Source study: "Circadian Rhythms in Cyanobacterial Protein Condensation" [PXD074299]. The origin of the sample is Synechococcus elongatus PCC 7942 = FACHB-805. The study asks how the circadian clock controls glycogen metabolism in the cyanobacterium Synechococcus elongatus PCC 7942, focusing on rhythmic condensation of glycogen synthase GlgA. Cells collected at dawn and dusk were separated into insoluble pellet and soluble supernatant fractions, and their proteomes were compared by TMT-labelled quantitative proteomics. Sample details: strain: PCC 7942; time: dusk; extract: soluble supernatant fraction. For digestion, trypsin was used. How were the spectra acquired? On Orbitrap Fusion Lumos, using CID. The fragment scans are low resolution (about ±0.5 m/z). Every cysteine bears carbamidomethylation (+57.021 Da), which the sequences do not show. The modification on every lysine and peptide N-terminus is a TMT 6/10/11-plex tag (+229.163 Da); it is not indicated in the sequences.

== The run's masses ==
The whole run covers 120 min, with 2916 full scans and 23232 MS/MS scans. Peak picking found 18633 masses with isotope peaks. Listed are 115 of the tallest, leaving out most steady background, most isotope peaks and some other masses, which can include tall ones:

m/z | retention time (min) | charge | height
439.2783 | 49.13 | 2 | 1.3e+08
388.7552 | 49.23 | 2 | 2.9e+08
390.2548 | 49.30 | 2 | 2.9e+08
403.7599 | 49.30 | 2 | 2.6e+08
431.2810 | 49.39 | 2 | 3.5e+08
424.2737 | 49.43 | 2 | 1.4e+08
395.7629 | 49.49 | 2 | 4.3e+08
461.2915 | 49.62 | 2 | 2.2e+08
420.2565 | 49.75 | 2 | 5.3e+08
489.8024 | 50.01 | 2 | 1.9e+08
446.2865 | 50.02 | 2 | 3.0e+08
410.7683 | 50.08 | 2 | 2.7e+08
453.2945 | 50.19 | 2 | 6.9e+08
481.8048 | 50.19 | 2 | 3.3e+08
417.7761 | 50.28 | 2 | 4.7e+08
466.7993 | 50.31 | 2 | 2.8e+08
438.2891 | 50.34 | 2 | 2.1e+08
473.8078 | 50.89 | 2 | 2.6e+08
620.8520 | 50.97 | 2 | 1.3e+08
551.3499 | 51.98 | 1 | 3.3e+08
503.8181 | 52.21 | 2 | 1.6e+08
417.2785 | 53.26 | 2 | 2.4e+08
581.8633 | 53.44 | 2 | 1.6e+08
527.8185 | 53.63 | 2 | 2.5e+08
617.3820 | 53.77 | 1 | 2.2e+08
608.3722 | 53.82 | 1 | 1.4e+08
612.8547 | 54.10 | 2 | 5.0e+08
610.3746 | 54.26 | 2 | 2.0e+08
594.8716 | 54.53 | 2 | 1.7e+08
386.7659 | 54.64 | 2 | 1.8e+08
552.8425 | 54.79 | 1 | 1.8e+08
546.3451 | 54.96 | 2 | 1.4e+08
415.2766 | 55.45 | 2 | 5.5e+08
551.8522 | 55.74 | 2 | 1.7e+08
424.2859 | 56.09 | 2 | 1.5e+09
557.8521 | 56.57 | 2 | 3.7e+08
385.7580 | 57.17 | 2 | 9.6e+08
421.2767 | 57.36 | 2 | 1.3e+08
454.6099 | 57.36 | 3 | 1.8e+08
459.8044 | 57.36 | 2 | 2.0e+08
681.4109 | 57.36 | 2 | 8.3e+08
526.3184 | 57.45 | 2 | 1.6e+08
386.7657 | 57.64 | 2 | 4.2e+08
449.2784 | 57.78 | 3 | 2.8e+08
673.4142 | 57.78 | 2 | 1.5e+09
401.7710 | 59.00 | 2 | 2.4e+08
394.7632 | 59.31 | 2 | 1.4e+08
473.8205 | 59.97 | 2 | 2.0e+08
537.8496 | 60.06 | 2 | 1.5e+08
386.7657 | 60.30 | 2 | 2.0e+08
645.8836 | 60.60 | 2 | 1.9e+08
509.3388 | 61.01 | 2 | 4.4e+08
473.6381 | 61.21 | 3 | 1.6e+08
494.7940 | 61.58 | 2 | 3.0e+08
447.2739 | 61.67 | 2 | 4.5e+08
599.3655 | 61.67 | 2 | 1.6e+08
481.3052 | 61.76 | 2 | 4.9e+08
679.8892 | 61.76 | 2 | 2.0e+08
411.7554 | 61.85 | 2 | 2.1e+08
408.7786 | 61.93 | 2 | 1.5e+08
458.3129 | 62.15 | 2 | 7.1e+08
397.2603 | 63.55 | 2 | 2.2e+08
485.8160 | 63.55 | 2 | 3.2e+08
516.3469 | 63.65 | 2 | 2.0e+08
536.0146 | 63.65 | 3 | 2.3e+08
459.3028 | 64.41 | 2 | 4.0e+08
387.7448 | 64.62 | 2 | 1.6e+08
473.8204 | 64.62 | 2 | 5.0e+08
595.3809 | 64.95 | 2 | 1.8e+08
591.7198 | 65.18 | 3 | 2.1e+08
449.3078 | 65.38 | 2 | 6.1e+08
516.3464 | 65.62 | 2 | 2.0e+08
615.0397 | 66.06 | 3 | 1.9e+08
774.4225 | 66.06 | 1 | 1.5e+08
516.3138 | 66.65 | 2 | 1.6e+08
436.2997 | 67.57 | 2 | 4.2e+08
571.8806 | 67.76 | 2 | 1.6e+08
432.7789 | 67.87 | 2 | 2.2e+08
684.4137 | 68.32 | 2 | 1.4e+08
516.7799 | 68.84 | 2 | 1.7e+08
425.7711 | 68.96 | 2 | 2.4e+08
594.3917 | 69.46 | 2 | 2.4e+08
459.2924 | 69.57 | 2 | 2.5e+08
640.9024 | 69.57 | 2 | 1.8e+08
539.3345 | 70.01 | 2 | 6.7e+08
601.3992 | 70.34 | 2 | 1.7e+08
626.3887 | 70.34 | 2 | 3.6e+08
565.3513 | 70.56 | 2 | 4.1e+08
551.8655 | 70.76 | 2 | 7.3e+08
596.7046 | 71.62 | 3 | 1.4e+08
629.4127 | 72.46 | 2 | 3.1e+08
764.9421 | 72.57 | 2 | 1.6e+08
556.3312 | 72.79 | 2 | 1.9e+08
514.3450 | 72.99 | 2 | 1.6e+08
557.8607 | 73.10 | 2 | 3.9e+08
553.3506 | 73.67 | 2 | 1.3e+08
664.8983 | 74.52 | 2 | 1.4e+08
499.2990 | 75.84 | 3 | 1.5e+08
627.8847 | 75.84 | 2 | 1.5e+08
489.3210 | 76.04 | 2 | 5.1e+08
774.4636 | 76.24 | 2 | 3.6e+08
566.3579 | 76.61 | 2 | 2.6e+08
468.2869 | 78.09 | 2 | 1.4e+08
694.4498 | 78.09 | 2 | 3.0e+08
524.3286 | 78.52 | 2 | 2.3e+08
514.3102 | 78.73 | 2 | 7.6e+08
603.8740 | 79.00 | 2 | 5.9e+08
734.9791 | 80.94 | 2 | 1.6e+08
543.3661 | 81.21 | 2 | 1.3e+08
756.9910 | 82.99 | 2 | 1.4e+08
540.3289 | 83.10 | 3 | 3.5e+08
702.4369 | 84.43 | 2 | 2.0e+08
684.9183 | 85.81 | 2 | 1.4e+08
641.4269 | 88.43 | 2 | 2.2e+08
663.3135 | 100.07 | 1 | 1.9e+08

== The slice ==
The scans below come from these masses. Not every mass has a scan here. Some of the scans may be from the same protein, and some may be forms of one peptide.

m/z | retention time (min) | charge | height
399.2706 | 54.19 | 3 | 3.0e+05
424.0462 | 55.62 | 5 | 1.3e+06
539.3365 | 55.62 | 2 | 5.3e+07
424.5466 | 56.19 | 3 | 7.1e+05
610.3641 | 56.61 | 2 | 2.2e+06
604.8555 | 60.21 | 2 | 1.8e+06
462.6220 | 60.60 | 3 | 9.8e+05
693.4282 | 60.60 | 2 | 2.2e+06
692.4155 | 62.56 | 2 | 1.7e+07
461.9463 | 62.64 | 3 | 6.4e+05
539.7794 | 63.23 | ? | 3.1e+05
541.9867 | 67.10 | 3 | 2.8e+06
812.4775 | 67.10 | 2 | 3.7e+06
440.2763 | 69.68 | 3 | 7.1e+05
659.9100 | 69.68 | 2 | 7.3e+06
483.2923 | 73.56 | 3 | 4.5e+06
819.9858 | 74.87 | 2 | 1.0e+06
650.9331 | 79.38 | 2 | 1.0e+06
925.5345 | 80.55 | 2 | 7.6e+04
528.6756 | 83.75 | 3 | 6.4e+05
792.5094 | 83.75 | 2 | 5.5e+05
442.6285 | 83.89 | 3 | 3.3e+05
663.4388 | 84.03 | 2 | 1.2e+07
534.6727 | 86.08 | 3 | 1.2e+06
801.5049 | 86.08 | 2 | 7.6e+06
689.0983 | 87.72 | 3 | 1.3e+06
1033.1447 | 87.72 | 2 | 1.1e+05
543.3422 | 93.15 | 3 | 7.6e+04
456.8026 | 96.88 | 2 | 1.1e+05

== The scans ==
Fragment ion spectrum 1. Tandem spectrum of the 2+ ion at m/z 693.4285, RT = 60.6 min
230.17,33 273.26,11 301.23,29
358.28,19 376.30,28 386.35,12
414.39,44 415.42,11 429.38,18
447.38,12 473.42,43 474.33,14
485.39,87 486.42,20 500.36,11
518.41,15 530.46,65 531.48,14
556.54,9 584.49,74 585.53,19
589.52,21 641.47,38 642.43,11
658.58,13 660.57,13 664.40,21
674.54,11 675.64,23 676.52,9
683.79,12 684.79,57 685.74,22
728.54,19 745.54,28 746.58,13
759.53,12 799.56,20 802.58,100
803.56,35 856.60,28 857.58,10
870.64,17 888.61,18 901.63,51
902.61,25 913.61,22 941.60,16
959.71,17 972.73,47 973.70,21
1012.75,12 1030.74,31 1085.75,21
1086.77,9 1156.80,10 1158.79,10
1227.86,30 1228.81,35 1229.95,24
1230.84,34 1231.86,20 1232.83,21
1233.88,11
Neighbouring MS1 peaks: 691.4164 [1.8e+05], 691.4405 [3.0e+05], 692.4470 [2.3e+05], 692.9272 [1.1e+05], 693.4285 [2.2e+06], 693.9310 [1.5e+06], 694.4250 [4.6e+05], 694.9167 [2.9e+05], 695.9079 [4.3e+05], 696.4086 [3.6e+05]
Peptide: ALAVGSQGPK, confident
Protein: ATPase (Synpcc7942_0513, Q31QX4)
Peak identities: a1 273.26 | b1 301.23 | y1-H2O 358.28 | y1 376.30 | a2 386.35 | b2 414.39 | b2 M+1 415.42 | y2 473.42 | y2 M+1 474.33 | b3 485.39 | b3 M+1 486.42 | y3 530.46 | y3 M+1 531.48 | a4 556.54 | b4 584.49 | b4 M+1 585.53 | b5 641.47 | b5 M+1 642.43 | y4 658.58 | prec-H2O²⁺ 684.79 | b6 728.54 | y5 745.54 | y5 M+1 746.58 | y6 802.58 | y6 M+1 803.56 | b7 856.60 | b7 M+1 857.58 | y7 901.63 | y7 M+1 902.61 | b8 913.61 | y8 972.73 | y8 M+1 973.70 | y9 1085.75 | y9 M+1 1086.77

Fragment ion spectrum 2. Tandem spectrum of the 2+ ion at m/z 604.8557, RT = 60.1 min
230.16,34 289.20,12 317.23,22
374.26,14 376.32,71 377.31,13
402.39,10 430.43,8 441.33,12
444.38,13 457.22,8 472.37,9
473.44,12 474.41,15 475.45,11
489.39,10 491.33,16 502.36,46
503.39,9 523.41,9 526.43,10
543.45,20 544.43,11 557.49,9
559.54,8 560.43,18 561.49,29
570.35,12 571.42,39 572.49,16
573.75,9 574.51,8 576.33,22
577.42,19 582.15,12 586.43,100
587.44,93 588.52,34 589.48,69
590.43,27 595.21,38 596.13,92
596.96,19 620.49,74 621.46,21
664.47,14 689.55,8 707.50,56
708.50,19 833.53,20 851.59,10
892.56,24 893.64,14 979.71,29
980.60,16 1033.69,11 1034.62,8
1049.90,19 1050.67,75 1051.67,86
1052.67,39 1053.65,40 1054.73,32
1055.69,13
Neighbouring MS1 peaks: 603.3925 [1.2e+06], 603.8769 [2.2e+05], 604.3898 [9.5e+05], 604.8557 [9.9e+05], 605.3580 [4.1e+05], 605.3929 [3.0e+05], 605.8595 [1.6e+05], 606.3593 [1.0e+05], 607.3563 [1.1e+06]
Peptide: SGQSPFK, confident
Protein: Probable glycosyltransferase (Synpcc7942_0281, Q31RK6)
Peak identities: a1 289.20 | b1 317.23 | b2 374.26 | y1 376.32 | y1 M+1 377.31 | a3 474.41 | b3 502.36 | b3 M+1 503.39 | y2 523.41 | b4 589.48 | b4 M+1 590.43 | prec-H2O²⁺ 596.13 | y3 620.49 | y3 M+1 621.46 | y4 707.50 | y4 M+1 708.50 | b6 833.53 | y6 892.56 | y6 M+1 893.64

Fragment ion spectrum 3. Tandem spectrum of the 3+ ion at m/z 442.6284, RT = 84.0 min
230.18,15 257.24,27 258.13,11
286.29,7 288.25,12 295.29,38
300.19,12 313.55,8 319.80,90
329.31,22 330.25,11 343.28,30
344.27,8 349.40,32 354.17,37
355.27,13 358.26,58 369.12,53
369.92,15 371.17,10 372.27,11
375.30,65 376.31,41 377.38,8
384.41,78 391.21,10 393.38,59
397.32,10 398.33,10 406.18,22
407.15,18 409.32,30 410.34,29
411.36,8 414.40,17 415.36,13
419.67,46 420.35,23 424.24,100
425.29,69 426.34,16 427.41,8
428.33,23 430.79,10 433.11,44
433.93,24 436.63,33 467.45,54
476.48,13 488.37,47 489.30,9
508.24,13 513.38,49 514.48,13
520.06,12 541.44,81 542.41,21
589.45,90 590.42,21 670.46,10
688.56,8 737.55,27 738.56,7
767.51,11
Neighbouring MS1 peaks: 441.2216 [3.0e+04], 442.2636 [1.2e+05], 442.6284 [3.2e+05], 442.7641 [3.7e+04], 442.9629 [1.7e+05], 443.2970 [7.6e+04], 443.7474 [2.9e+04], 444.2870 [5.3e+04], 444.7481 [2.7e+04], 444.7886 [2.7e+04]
Peptide: VVLPVTLSLR, confident
Protein: Uncharacterized protein SED0012 (SED0012, Q8KPU6)
Peak identities: y5-H2O²⁺ 286.29 | y2 288.25 | y5²⁺ 295.29 | b1 329.31 | y3 375.30 | y7²⁺ 393.38 | b2 428.33 | prec-H2O³⁺ 436.63 | b7-H2O²⁺ 467.45 | b7²⁺ 476.48 | y4 488.37 | y4 M+1 489.30 | a3 513.38 | b8²⁺ 520.06 | b3 541.44 | b3 M+1 542.41 | y5 589.45 | y5 M+1 590.42 | y6 688.56 | b5 737.55 | b5 M+1 738.56

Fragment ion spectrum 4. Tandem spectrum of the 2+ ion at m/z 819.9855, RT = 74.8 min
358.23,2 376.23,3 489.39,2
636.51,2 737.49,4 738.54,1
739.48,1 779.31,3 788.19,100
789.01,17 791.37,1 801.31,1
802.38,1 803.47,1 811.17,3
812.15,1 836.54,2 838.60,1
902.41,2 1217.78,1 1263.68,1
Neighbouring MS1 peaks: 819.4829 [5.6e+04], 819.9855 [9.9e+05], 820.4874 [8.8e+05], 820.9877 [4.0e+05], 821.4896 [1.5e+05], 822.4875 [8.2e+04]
Peptide: QM[Oxidation]GQLVTFIK, probable
Protein: Response regulator receiver domain protein (CheY-like) (Synpcc7942_1110, Q31P79)
Peak identities: y1 376.23 | y2 489.39 | y3 636.51 | y4 737.49 | y4 M+1 738.54 | b5 803.47 | prec-H2O²⁺ 811.17

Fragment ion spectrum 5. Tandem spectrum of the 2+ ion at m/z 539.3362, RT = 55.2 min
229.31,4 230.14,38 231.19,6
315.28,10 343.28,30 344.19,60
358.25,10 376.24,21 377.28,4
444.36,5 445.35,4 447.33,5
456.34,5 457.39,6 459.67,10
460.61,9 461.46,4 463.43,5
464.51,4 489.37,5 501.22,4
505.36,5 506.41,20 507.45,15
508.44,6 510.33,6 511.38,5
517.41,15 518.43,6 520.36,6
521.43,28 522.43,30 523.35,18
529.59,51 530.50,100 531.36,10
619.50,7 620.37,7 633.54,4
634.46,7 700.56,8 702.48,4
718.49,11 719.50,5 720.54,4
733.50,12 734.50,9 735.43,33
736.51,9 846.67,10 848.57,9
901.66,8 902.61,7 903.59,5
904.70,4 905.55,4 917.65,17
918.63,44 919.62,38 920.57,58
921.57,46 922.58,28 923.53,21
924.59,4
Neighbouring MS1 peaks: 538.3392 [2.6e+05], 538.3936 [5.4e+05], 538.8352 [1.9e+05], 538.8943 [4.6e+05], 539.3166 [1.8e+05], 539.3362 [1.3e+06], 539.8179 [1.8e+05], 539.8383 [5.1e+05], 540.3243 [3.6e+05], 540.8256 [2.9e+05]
Peptide: ITQFLAR, likely
Protein: Aminotransferase (Synpcc7942_1794, Q31M95), if the peptide is right
Peak identities: a1 315.28 | b1 343.28 | b2 444.36 | y4-NH3 489.37 | y4 506.41 | prec-H2O²⁺ 530.50 | y5 634.46 | b4-NH3 702.48 | y6-NH3 718.49 | y6 735.43 | y6 M+1 736.51

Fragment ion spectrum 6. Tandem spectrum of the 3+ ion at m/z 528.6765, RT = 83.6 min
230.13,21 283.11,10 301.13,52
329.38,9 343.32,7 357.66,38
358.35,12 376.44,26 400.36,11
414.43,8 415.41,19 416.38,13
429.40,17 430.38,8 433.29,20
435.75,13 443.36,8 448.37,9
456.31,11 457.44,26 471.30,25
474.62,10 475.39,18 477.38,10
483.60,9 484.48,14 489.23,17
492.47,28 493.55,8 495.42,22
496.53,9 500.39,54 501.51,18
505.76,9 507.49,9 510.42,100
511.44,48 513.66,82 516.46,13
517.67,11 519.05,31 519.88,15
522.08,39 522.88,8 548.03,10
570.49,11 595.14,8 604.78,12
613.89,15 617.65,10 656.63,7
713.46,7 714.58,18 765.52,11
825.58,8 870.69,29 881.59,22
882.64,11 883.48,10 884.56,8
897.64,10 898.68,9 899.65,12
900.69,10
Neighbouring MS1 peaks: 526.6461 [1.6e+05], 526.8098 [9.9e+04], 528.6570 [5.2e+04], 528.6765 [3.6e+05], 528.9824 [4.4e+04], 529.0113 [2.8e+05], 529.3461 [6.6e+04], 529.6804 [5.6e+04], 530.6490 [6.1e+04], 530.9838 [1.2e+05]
Peptide: ALELLTPQLK, probable
Protein: PD-(D/E)XK endonuclease-like domain-containing protein (Synpcc7942_1156, Q31P33)
Peak identities: b1 301.13 | y1 376.44 | b2 414.43 | b7²⁺ 484.48 | y3 617.65 | b4 656.63 | y4 714.58 | b6 870.69

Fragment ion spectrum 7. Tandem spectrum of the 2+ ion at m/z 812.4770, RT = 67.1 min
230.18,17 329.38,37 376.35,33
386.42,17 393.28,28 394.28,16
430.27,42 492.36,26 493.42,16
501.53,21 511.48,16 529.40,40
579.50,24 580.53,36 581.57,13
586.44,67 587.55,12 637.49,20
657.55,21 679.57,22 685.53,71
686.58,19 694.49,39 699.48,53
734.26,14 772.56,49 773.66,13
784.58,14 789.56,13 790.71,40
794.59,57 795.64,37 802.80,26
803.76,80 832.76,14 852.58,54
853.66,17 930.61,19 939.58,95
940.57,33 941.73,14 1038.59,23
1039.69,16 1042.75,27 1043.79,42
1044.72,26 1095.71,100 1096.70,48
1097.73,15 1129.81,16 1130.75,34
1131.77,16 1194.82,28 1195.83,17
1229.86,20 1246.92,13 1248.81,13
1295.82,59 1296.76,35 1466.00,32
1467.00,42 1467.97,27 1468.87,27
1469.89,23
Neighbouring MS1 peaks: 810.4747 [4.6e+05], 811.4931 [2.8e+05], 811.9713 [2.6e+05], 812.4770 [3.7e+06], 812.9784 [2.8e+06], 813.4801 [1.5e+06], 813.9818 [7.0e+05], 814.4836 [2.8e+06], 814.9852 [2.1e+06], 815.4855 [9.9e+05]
Peptide: VTVGVSGTGGGFK, confident
Protein: Protein SphX (sphX, P39665)
Peak identities: b1 329.38 | y1 376.35 | b2 430.27 | a3 501.53 | b3-H2O 511.48 | b3 529.40 | y3 580.53 | y3 M+1 581.57 | b4 586.44 | b4 M+1 587.55 | y4 637.49 | a5 657.55 | b5 685.53 | b5 M+1 686.58 | y5 694.49 | b6 772.56 | b6 M+1 773.66 | prec-H2O²⁺ 803.76 | y7 852.58 | y7 M+1 853.66 | b8 930.61 | y8 939.58 | y8 M+1 940.57 | y9 1038.59 | y9 M+1 1039.69 | y10 1095.71 | y10 M+1 1096.70 | y11 1194.82 | y11 M+1 1195.83 | b12 1248.81 | y12 1295.82 | y12 M+1 1296.76

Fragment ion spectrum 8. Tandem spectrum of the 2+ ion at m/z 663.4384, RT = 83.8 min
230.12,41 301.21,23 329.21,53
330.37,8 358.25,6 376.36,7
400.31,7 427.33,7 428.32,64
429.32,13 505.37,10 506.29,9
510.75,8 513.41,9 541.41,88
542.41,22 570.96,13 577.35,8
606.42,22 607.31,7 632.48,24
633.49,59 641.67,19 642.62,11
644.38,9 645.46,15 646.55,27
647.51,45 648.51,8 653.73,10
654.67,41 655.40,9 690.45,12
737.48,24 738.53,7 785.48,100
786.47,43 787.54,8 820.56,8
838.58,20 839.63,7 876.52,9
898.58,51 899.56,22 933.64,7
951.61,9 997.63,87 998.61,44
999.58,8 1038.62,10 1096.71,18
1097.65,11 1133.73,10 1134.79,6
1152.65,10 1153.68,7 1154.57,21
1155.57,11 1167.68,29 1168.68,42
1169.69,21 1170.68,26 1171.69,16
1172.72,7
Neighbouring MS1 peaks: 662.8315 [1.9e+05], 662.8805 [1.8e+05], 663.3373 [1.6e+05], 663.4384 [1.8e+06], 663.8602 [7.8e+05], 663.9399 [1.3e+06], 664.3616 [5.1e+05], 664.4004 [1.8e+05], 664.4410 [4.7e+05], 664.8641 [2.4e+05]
The same neutral mass as scan 3, in a different charge state and at about the same time. Shared peaks include scan 3's b1, b2, b3 and b5.
Peptide: VVLPVTLSLR, confident
Protein: Uncharacterized protein SED0012 (SED0012, Q8KPU6)
Peak identities: a1 301.21 | b1 329.21 | y3-NH3 358.25 | a2 400.31 | b2 428.32 | b2 M+1 429.32 | a3 513.41 | b3 541.41 | b3 M+1 542.41 | prec-H2O²⁺ 654.67 | b5 737.48 | b5 M+1 738.53 | y7 785.48 | y7 M+1 786.47 | b6-H2O 820.56 | b6 838.58 | b6 M+1 839.63 | y8 898.58 | y8 M+1 899.56 | b7-H2O 933.64 | b7 951.61 | y9 997.63 | y9 M+1 998.61 | b8 1038.62 | b9-H2O 1133.73 | b9-H2O M+1 1134.79

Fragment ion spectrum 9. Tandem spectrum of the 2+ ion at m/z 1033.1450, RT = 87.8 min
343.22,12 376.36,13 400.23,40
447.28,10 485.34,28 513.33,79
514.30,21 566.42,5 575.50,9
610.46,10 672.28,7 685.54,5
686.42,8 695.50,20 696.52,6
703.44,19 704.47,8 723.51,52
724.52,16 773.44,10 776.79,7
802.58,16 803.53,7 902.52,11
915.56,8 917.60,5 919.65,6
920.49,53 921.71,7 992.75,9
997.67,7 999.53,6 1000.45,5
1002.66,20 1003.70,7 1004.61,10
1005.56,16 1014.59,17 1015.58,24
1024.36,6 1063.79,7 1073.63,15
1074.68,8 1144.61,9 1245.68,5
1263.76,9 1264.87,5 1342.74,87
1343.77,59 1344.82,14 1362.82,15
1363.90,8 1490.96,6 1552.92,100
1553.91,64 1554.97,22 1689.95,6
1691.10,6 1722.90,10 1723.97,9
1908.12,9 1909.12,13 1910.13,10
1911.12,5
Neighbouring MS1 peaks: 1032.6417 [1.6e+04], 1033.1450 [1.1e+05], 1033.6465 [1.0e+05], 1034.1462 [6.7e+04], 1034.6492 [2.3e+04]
Peptide: LGLPLPTAASLVQQAK, confident
Protein: PD-(D/E)XK endonuclease-like domain-containing protein (Synpcc7942_1156, Q31P33)
Peak identities: b1 343.22 | y1 376.36 | b2 400.23 | y2 447.28 | a3 485.34 | b3 513.33 | b3 M+1 514.30 | y3 575.50 | b4 610.46 | y4-H2O 685.54 | y4-NH3 686.42 | a5 695.50 | y4 703.44 | y4 M+1 704.47 | b5 723.51 | b5 M+1 724.52 | y5 or b6-H2O 802.58 | y6 915.56 | b8 992.75 | y7 1002.66 | y7 M+1 1003.70 | prec-H2O²⁺ 1024.36 | b9 1063.79 | y8 1073.63 | y8 M+1 1074.68 | y9 1144.61 | b11 1263.76 | b11 M+1 1264.87 | y11 1342.74 | y11 M+1 1343.77 | b12 1362.82 | b12 M+1 1363.90 | b13 1490.96 | y13 1552.92 | y13 M+1 1553.91 | b15 1689.95 | b15 M+1 1691.10 | y15 1722.90 | y15 M+1 1723.97

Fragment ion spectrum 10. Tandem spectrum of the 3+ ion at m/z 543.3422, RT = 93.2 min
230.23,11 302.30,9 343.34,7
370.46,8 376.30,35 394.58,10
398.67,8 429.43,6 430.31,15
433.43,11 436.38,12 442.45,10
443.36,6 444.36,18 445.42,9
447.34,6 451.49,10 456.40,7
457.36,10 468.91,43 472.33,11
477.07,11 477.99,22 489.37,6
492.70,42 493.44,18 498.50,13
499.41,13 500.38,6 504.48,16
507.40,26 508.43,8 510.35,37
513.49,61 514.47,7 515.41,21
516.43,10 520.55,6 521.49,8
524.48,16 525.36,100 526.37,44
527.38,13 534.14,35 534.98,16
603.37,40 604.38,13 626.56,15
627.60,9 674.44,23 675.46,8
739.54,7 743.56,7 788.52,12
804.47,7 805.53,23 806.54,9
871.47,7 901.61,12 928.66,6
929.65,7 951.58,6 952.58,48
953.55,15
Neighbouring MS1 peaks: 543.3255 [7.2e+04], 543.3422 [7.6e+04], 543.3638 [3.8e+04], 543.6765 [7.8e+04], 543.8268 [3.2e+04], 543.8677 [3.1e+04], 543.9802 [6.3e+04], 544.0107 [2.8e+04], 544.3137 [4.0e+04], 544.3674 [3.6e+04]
Peptide: AVLLIGSAAPLFAR, probable
Protein: UDP-N-acetylmuramoylalanine--D-glutamate ligase (murD, Q31MM2)
Peak identities: y5²⁺ 302.30 | y3-NH3 376.30 | b7-H2O²⁺ 433.43 | b7²⁺ 442.45 | b8-H2O²⁺ 468.91 | b8²⁺ 477.99 | y4-NH3 489.37 | b9-H2O²⁺ 504.48 | b3 or b9²⁺ 513.49 | y5 603.37 | y5 M+1 604.38 | b4 626.56 | y6 674.44 | y6 M+1 675.46 | b5 739.54

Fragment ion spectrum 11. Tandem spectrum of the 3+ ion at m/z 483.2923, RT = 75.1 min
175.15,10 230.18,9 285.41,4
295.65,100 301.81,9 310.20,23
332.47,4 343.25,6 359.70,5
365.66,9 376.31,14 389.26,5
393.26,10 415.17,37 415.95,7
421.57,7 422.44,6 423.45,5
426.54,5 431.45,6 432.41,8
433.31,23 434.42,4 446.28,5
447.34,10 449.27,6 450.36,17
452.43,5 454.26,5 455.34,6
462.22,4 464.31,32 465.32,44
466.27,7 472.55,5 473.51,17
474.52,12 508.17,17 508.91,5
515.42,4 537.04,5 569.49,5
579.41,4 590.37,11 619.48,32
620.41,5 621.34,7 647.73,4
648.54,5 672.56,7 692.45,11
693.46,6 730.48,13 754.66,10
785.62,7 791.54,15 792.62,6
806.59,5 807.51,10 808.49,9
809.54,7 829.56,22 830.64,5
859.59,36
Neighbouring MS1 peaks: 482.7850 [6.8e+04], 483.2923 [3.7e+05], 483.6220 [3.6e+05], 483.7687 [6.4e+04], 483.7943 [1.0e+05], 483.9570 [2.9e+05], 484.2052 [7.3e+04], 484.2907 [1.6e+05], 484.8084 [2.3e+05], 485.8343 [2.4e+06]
Peptide: SLSNVVWGK, confident
Protein: Oxalate decarboxylase (Synpcc7942_2388, Q31KK1)
Peak identities: y3²⁺ 310.20 | b5²⁺ 365.66 | y1 376.31 | b6²⁺ 415.17 | y2 433.31 | y2 M+1 434.42 | y3 619.48 | y3 M+1 620.41 | b5 730.48 | b6 829.56 | b6 M+1 830.64

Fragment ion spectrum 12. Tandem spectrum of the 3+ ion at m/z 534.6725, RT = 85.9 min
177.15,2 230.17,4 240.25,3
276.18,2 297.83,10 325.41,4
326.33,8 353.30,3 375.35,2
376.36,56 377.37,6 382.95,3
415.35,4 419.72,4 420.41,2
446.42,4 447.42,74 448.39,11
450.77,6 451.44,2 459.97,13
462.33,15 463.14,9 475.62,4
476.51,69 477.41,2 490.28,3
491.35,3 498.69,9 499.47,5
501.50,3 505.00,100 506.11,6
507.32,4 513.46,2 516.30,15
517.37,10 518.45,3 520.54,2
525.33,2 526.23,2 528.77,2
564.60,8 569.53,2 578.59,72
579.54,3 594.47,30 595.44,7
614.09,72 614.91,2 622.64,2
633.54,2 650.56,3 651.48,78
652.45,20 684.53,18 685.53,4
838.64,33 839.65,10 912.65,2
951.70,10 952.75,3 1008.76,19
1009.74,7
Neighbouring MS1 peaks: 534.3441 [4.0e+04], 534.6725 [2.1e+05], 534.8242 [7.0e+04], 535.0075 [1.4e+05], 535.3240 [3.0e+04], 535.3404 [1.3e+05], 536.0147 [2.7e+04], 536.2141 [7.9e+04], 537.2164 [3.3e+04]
Peptide: IILDPGIGFAK, confident
Protein: Dihydropteroate synthase (Synpcc7942_2303, Q31KT6)
Peak identities: y3²⁺ 297.83 | y4²⁺ 326.33 | y1 376.36 | y1 M+1 377.37 | y2 447.42 | y2 M+1 448.39 | y7²⁺ 459.97 | b7²⁺ 476.51 | b8²⁺ 505.00 | b3 569.53 | b9²⁺ 578.59 | y3 594.47 | y3 M+1 595.44 | b10²⁺ 614.09 | y4 651.48 | y4 M+1 652.45 | b4 684.53 | b4 M+1 685.53 | b6 838.64 | b6 M+1 839.65 | b7 951.70 | b7 M+1 952.75 | b8 1008.76 | b8 M+1 1009.74

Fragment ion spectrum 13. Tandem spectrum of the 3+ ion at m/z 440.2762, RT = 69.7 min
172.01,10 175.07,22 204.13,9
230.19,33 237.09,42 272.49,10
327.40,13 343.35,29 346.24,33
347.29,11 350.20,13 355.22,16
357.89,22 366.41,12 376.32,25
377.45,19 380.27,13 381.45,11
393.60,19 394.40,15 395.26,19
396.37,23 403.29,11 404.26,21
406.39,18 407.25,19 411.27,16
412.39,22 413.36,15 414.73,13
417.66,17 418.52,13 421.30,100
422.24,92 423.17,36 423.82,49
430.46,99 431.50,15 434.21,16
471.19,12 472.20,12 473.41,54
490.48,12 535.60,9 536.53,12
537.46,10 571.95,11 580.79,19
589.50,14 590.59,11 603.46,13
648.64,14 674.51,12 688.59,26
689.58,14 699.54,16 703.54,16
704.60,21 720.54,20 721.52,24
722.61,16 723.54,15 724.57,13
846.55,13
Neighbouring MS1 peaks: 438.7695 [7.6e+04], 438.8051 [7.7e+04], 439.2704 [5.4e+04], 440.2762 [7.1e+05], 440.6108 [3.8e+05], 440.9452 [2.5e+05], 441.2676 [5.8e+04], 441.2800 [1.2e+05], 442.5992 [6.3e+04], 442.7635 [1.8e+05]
Peptide: IVEQFPK, probable
Protein: ATP-dependent zinc metalloprotease FtsH (ftsH, Q31PJ1)
Peak identities: b1 343.35 | b4²⁺ 350.20 | y1 376.32 | b5²⁺ 423.82 | y5-H2O²⁺ 430.46 | y2 473.41 | y3-NH3 603.46 | b4 699.54 | b5 846.55

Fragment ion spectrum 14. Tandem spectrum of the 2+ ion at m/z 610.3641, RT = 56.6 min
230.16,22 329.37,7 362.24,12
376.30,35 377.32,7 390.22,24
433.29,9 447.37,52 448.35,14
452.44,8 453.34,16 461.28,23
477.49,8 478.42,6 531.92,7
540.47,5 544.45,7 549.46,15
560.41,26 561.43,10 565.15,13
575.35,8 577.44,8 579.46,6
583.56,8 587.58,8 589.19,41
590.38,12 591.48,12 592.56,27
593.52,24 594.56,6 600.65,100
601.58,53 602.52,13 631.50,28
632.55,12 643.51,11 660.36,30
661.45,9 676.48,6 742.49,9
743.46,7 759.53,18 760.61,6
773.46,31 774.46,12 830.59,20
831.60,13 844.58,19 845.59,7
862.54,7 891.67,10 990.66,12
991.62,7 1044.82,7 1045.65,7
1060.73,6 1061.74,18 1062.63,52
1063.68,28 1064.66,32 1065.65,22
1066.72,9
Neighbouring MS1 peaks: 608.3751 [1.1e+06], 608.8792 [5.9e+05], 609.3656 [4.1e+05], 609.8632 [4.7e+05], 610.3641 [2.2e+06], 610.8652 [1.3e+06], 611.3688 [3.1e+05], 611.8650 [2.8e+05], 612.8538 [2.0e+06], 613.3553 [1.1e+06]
Peptide: CAQAIAK, confident
Protein: UDP-N-acetylmuramoylalanine--D-glutamate ligase (murD, Q31MM2)
Peak identities: a1 362.24 | y1 376.30 | y1 M+1 377.32 | b1 390.22 | a2 433.29 | y2 447.37 | y2 M+1 448.35 | b2 461.28 | y3 560.41 | b3 589.19 | b3 M+1 590.38 | y4 631.50 | y4 M+1 632.55 | b4 660.36 | b4 M+1 661.45 | y5-NH3 742.49 | y5 759.53 | y5 M+1 760.61 | b5 773.46 | b5 M+1 774.46 | y6 830.59 | y6 M+1 831.60 | b6 844.58 | b6 M+1 845.59

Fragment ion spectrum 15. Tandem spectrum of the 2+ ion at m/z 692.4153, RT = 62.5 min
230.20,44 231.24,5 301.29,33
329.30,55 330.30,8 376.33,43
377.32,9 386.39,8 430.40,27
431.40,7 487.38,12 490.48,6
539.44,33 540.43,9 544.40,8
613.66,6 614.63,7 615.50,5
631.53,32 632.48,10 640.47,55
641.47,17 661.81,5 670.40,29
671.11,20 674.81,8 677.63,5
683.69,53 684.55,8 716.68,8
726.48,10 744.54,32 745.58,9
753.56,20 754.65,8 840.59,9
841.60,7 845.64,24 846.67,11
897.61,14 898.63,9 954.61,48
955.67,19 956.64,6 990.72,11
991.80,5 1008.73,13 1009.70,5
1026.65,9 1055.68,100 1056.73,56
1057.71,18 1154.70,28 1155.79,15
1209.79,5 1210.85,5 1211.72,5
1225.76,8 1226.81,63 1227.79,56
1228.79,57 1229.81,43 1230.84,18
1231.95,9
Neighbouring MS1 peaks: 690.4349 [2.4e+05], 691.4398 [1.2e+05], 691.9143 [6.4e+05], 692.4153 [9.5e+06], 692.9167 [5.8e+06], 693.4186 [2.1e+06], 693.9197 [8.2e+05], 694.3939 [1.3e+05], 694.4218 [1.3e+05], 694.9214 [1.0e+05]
Peptide: VTGGSITYK, confident
Protein: Iron-regulated ABC transporter ATPase subunit SufC (Synpcc7942_1736, Q31MF3)
Peak identities: a1 301.29 | b1 329.30 | y1 376.33 | b2 430.40 | b2 M+1 431.40 | b3 487.38 | y2 539.44 | y2 M+1 540.43 | b4 544.40 | b5 631.53 | b5 M+1 632.48 | y3 640.47 | y3 M+1 641.47 | prec-H2O²⁺ 683.69 | b6-H2O 726.48 | b6 744.54 | b6 M+1 745.58 | y4 753.56 | y4 M+1 754.65 | y5 840.59 | y5 M+1 841.60 | b7 845.64 | b7 M+1 846.67 | y6 897.61 | y6 M+1 898.63 | y7 954.61 | y7 M+1 955.67 | b8-H2O 990.72 | b8-H2O M+1 991.80 | b8 1008.73 | b8 M+1 1009.70 | y8 1055.68 | y8 M+1 1056.73

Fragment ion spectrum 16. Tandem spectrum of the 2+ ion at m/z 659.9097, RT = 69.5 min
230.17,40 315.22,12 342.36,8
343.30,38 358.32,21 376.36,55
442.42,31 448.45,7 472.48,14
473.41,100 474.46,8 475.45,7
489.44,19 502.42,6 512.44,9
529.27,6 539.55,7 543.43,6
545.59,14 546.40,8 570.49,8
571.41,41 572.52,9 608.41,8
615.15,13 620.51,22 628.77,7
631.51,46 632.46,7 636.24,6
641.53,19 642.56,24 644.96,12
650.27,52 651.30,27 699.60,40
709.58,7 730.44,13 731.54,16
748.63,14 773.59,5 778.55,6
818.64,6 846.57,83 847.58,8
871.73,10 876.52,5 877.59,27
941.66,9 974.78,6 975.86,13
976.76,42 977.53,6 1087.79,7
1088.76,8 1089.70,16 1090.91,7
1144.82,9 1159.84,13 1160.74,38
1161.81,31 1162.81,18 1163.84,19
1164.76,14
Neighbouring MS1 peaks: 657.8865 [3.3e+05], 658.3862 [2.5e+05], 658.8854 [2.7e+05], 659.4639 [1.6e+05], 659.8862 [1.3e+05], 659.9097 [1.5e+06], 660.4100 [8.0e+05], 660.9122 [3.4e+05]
The same neutral mass as scan 13, in a different charge state and at about the same time. Shared peaks include that scan's b1, b4, b5, y1 and y2.
Peptide: IVEQFPK, confident
Protein: ATP-dependent zinc metalloprotease FtsH (ftsH, Q31PJ1)
Peak identities: a1 315.22 | b1 343.30 | y1-H2O 358.32 | y1 376.36 | b2 442.42 | y2 473.41 | y2 M+1 474.46 | a3 543.43 | b3 571.41 | b3 M+1 572.52 | y3 620.51 | b4 699.60 | y4-NH3 731.54 | y4 748.63 | a5 818.64 | b5 846.57 | b5 M+1 847.58 | y5 877.59 | y6 976.76

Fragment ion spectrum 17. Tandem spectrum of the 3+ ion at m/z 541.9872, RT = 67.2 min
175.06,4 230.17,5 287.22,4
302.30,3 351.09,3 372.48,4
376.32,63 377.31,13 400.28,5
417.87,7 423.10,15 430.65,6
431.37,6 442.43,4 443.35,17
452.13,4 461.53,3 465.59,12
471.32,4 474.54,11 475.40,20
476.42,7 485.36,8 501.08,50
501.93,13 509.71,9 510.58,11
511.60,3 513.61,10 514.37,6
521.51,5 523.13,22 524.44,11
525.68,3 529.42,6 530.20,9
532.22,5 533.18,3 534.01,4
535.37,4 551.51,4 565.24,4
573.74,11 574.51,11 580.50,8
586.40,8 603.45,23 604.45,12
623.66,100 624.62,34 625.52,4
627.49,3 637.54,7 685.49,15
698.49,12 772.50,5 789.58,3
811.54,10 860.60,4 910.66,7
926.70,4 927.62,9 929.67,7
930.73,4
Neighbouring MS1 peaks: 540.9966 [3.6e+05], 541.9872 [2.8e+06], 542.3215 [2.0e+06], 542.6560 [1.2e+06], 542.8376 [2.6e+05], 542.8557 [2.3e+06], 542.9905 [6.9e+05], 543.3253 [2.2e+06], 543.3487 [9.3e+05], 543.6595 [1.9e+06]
The same neutral mass as scan 7, in a different charge state and at about the same time. Shared peaks include that scan's b3, b4, b5, b6, y1, y3 and y4.
Peptide: VTVGVSGTGGGFK, confident
Protein: Protein SphX (sphX, P39665)
Peak identities: y1 376.32 | y1 M+1 377.31 | b9-H2O²⁺ 485.36 | b10²⁺ or y2 523.13 | b3 529.42 | b11²⁺ 551.51 | y3 580.50 | b4 586.40 | y4 637.54 | b5 685.49 | b6 772.50 | b7-H2O 811.54

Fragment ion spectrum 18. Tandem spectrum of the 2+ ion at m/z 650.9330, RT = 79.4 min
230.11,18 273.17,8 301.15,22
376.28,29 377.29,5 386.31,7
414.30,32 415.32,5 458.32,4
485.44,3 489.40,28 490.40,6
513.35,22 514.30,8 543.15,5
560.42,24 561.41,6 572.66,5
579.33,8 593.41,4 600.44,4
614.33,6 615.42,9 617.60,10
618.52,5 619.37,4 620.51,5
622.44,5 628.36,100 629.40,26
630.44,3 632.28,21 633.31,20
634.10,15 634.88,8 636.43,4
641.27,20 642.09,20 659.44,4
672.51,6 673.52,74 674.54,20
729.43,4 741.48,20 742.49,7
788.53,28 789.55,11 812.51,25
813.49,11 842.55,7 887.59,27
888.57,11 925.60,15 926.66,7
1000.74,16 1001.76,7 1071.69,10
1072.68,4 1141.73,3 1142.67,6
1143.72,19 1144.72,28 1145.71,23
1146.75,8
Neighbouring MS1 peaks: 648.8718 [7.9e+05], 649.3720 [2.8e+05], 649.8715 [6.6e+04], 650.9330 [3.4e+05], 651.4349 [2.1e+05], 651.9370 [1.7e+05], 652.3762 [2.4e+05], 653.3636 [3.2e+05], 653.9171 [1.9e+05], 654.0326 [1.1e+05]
Peptide: AIVDLALK, confident
Protein: Large ribosomal subunit protein bL20 (rplT, Q31NR2)
Peak identities: a1 273.17 | b1 301.15 | y1 376.28 | y1 M+1 377.29 | a2 386.31 | b2 414.30 | b2 M+1 415.32 | a3 485.44 | y2 489.40 | y2 M+1 490.40 | b3 513.35 | b3 M+1 514.30 | y3 560.42 | y3 M+1 561.41 | a4 600.44 | b4 628.36 | b4 M+1 629.40 | y4 673.52 | y4 M+1 674.54 | b5 741.48 | b5 M+1 742.49 | y5 788.53 | y5 M+1 789.55 | b6 812.51 | b6 M+1 813.49 | y6 887.59 | y6 M+1 888.57 | b7 925.60 | b7 M+1 926.66 | y7 1000.74 | y7 M+1 1001.76

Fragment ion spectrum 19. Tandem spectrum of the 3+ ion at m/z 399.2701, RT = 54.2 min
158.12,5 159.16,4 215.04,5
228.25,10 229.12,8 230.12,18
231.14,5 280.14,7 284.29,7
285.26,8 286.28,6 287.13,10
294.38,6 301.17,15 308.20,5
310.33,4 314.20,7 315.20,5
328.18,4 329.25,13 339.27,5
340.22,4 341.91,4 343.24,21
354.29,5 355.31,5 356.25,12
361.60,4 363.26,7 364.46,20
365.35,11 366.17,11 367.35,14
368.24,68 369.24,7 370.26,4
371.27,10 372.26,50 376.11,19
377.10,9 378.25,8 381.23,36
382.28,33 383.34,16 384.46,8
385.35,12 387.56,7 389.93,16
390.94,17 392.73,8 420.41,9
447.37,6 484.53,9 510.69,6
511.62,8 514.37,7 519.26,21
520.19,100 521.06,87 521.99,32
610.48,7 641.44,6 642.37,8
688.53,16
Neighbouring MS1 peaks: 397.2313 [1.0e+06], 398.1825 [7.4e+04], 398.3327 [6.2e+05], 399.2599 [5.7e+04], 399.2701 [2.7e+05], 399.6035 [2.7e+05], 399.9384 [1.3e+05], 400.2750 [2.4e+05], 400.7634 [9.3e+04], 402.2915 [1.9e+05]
Peptide: not identified

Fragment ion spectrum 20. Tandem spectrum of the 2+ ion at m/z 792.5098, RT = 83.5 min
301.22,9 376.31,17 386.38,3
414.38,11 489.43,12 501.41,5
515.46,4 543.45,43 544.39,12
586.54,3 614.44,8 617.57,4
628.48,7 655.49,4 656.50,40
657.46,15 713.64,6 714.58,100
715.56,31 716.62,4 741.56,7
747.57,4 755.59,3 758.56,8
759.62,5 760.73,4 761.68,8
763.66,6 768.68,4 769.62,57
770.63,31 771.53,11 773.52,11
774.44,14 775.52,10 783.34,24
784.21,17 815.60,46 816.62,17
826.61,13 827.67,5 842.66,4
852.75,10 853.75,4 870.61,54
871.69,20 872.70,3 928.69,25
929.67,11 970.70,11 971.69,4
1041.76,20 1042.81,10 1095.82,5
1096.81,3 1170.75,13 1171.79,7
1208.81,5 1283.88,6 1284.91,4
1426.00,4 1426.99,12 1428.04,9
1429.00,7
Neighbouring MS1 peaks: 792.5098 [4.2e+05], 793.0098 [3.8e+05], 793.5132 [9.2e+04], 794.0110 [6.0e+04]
The same neutral mass as scan 6, in a different charge state and at about the same time. Recurring here: scan 6's b1, b2, b4, b6, y1, y3 and y4.
Peptide: ALELLTPQLK, confident
Protein: PD-(D/E)XK endonuclease-like domain-containing protein (Synpcc7942_1156, Q31P33)
Peak identities: b1 301.22 | y1 376.31 | a2 386.38 | b2 414.38 | y2 489.43 | a3 515.46 | b3 543.45 | b3 M+1 544.39 | y3 617.57 | a4 628.48 | b4 656.50 | b4 M+1 657.46 | y4 714.58 | y4 M+1 715.56 | a5 741.56 | b5 769.62 | b5 M+1 770.63 | prec-H2O²⁺ 783.34 | y5 815.60 | y5 M+1 816.62 | a6 842.66 | b6-H2O 852.75 | b6-H2O M+1 853.75 | b6 870.61 | b6 M+1 871.69 | y6 928.69 | y6 M+1 929.67 | y7 1041.76 | y7 M+1 1042.81 | b8 1095.82 | b8 M+1 1096.81 | y8 1170.75 | y8 M+1 1171.79 | b9 1208.81 | y9 1283.88 | y9 M+1 1284.91

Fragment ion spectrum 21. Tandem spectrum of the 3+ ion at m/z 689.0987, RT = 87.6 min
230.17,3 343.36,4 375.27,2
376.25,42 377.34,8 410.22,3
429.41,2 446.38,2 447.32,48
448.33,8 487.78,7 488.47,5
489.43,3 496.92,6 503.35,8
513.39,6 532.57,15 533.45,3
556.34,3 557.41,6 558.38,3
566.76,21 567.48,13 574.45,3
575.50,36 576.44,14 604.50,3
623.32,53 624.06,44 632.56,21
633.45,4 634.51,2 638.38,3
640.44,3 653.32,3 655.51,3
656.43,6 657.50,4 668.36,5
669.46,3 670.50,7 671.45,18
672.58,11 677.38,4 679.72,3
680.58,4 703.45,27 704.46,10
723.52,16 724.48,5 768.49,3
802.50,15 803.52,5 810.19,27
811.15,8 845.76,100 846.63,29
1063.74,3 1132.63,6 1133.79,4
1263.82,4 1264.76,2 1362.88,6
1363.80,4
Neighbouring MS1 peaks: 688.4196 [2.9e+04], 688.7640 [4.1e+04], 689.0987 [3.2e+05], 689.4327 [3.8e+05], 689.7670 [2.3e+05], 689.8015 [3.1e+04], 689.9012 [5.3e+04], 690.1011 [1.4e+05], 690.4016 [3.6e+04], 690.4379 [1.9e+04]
The same neutral mass as scan 9, at another charge and at about the same time. Shared peaks include scan 9's b5, b9, b11, b12, y1, y2, y3 and y4.
Peptide: LGLPLPTAASLVQQAK, confident
Protein: PD-(D/E)XK endonuclease-like domain-containing protein (Synpcc7942_1156, Q31P33)
Peak identities: b1 343.36 | y1 376.25 | y1 M+1 377.34 | y2-H2O 429.41 | y2 447.32 | y2 M+1 448.33 | b8-H2O²⁺ 487.78 | b8²⁺ 496.92 | b3 513.39 | b9²⁺ 532.57 | y3-H2O 557.41 | b10-H2O²⁺ 566.76 | y3 575.50 | y3 M+1 576.44 | y10²⁺ 623.32 | b11²⁺ 632.56 | y4 703.45 | y4 M+1 704.46 | b5 723.52 | b5 M+1 724.48 | y5 802.50 | y5 M+1 803.52 | b14²⁺ 810.19 | b15²⁺ 845.76 | b9 1063.74 | b11 1263.82 | b11 M+1 1264.76 | b12 1362.88 | b12 M+1 1363.80

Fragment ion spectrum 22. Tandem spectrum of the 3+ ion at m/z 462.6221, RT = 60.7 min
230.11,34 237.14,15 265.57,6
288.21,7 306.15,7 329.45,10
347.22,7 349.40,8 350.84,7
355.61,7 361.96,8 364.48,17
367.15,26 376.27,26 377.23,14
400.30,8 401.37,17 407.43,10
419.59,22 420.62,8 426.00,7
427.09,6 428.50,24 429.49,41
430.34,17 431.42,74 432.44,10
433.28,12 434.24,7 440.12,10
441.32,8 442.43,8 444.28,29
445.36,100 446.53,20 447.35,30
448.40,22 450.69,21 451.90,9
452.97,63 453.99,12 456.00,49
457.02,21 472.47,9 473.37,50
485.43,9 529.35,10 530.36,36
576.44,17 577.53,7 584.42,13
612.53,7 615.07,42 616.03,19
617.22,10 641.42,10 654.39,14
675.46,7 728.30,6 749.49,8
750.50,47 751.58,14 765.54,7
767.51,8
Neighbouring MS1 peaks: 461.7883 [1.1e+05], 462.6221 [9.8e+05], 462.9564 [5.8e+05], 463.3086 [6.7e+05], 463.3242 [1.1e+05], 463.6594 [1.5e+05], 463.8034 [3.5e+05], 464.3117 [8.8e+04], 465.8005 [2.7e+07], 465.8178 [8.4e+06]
The same neutral mass as scan 1, at another charge and at about the same time. Recurring here: scan 1's b3, b4, b5, y1, y2 and y3.
Peptide: ALAVGSQGPK, confident
Protein: ATPase (Synpcc7942_0513, Q31QX4)
Peak identities: y1 376.27 | y2 473.37 | b3 485.43 | y3 530.36 | b4 584.42 | b5 641.42

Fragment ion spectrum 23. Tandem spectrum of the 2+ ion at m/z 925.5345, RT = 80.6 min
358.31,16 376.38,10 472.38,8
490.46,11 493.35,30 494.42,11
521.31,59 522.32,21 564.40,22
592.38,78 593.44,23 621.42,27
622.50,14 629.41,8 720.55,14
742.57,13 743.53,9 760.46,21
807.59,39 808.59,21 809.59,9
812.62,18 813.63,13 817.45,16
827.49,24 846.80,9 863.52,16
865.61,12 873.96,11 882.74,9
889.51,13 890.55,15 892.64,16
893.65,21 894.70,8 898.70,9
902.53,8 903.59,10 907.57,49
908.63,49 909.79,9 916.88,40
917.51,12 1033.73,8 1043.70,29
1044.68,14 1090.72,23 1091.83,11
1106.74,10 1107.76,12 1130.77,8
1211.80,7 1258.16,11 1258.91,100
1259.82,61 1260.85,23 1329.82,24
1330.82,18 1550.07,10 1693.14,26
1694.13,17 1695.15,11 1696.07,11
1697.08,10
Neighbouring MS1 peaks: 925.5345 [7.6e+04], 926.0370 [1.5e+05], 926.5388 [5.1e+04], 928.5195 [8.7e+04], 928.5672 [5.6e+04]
Peptide: AGYAPAGLISVMNK, confident
Protein: Peptidase M48 domain-containing protein (Synpcc7942_1260, Q31NS9)
Peak identities: b2 358.31 | y1 376.38 | y2-H2O 472.38 | y2 490.46 | a3 493.35 | b3 521.31 | b3 M+1 522.32 | a4 564.40 | b4 592.38 | b4 M+1 593.44 | y3 621.42 | y3 M+1 622.50 | y4 720.55 | b6-H2O 742.57 | b6 760.46 | y5 807.59 | y5 M+1 808.59 | b7 817.45 | y6-NH3 903.59 | prec-H2O²⁺ 916.88 | y7 1033.73 | b9 1043.70 | b9 M+1 1044.68 | y8 1090.72 | y8 M+1 1091.83 | b10 1130.77 | b11-H2O 1211.80 | y10 1258.91 | y10 M+1 1259.82 | y11 1329.82 | y11 M+1 1330.82

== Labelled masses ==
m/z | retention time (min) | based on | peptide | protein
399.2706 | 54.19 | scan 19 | not assigned | -
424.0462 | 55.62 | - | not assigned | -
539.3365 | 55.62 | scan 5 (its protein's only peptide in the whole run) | ITQFLAR (uncertain) | Aminotransferase (Q31M95), if the peptide is right (rests on one peptide)
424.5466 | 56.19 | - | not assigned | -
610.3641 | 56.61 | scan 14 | CAQAIAK | murD
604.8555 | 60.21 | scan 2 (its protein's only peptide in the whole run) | SGQSPFK | Probable glycosyltransferase (Q31RK6) (rests on one peptide)
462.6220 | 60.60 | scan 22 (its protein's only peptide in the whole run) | ALAVGSQGPK | ATPase (Q31QX4) (rests on one peptide)
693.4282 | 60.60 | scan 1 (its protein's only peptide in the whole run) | ALAVGSQGPK | ATPase (Q31QX4) (rests on one peptide)
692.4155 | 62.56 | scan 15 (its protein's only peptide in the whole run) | VTGGSITYK | Iron-regulated ABC transporter ATPase subunit SufC (Q31MF3) (rests on one peptide)
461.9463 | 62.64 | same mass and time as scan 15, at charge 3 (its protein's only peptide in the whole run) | VTGGSITYK | Iron-regulated ABC transporter ATPase subunit SufC (Q31MF3) (rests on one peptide)
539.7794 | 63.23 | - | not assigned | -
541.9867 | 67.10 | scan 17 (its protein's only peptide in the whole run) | VTVGVSGTGGGFK | sphX (rests on one peptide)
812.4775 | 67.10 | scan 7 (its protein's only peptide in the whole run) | VTVGVSGTGGGFK | sphX (rests on one peptide)
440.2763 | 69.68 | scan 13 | IVEQFPK | ftsH
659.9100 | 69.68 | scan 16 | IVEQFPK | ftsH
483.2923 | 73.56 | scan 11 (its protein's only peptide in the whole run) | SLSNVVWGK | Oxalate decarboxylase (Q31KK1) (rests on one peptide)
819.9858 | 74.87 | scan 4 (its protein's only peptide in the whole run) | QM[Oxidation]GQLVTFIK | Response regulator receiver domain protein (CheY-like) (Q31P79) (rests on one peptide)
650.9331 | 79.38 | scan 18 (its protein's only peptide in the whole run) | AIVDLALK | rplT (rests on one peptide)
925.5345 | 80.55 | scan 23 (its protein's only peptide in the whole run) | AGYAPAGLISVMNK | Peptidase M48 domain-containing protein (Q31NS9) (rests on one peptide)
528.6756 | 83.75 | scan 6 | ALELLTPQLK | PD-(D/E)XK endonuclease-like domain-containing protein (Q31P33)
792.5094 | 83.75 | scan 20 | ALELLTPQLK | PD-(D/E)XK endonuclease-like domain-containing protein (Q31P33)
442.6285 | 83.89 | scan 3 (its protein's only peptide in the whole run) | VVLPVTLSLR | Uncharacterized protein SED0012 (Q8KPU6) (rests on one peptide)
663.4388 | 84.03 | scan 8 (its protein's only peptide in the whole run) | VVLPVTLSLR | Uncharacterized protein SED0012 (Q8KPU6) (rests on one peptide)
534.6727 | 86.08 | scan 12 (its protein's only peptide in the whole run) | IILDPGIGFAK | Dihydropteroate synthase (Q31KT6) (rests on one peptide)
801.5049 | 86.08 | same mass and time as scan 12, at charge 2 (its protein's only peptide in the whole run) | IILDPGIGFAK | Dihydropteroate synthase (Q31KT6) (rests on one peptide)
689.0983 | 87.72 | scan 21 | LGLPLPTAASLVQQAK | PD-(D/E)XK endonuclease-like domain-containing protein (Q31P33)
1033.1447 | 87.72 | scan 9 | LGLPLPTAASLVQQAK | PD-(D/E)XK endonuclease-like domain-containing protein (Q31P33)
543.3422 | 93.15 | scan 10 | AVLLIGSAAPLFAR | murD
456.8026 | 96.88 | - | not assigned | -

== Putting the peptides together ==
- Scans 6, 9, 20 and 21: 2 peptides of PD-(D/E)XK endonuclease-like domain-containing protein (Synpcc7942_1156, Q31P33). These scans cover residues 479-494 and 646-655 of its 865 residues.
- Scans 10 and 14: 2 peptides of UDP-N-acetylmuramoylalanine--D-glutamate ligase (murD, Q31MM2). These scans cover residues 382-395 and 456-462 of its 463 residues.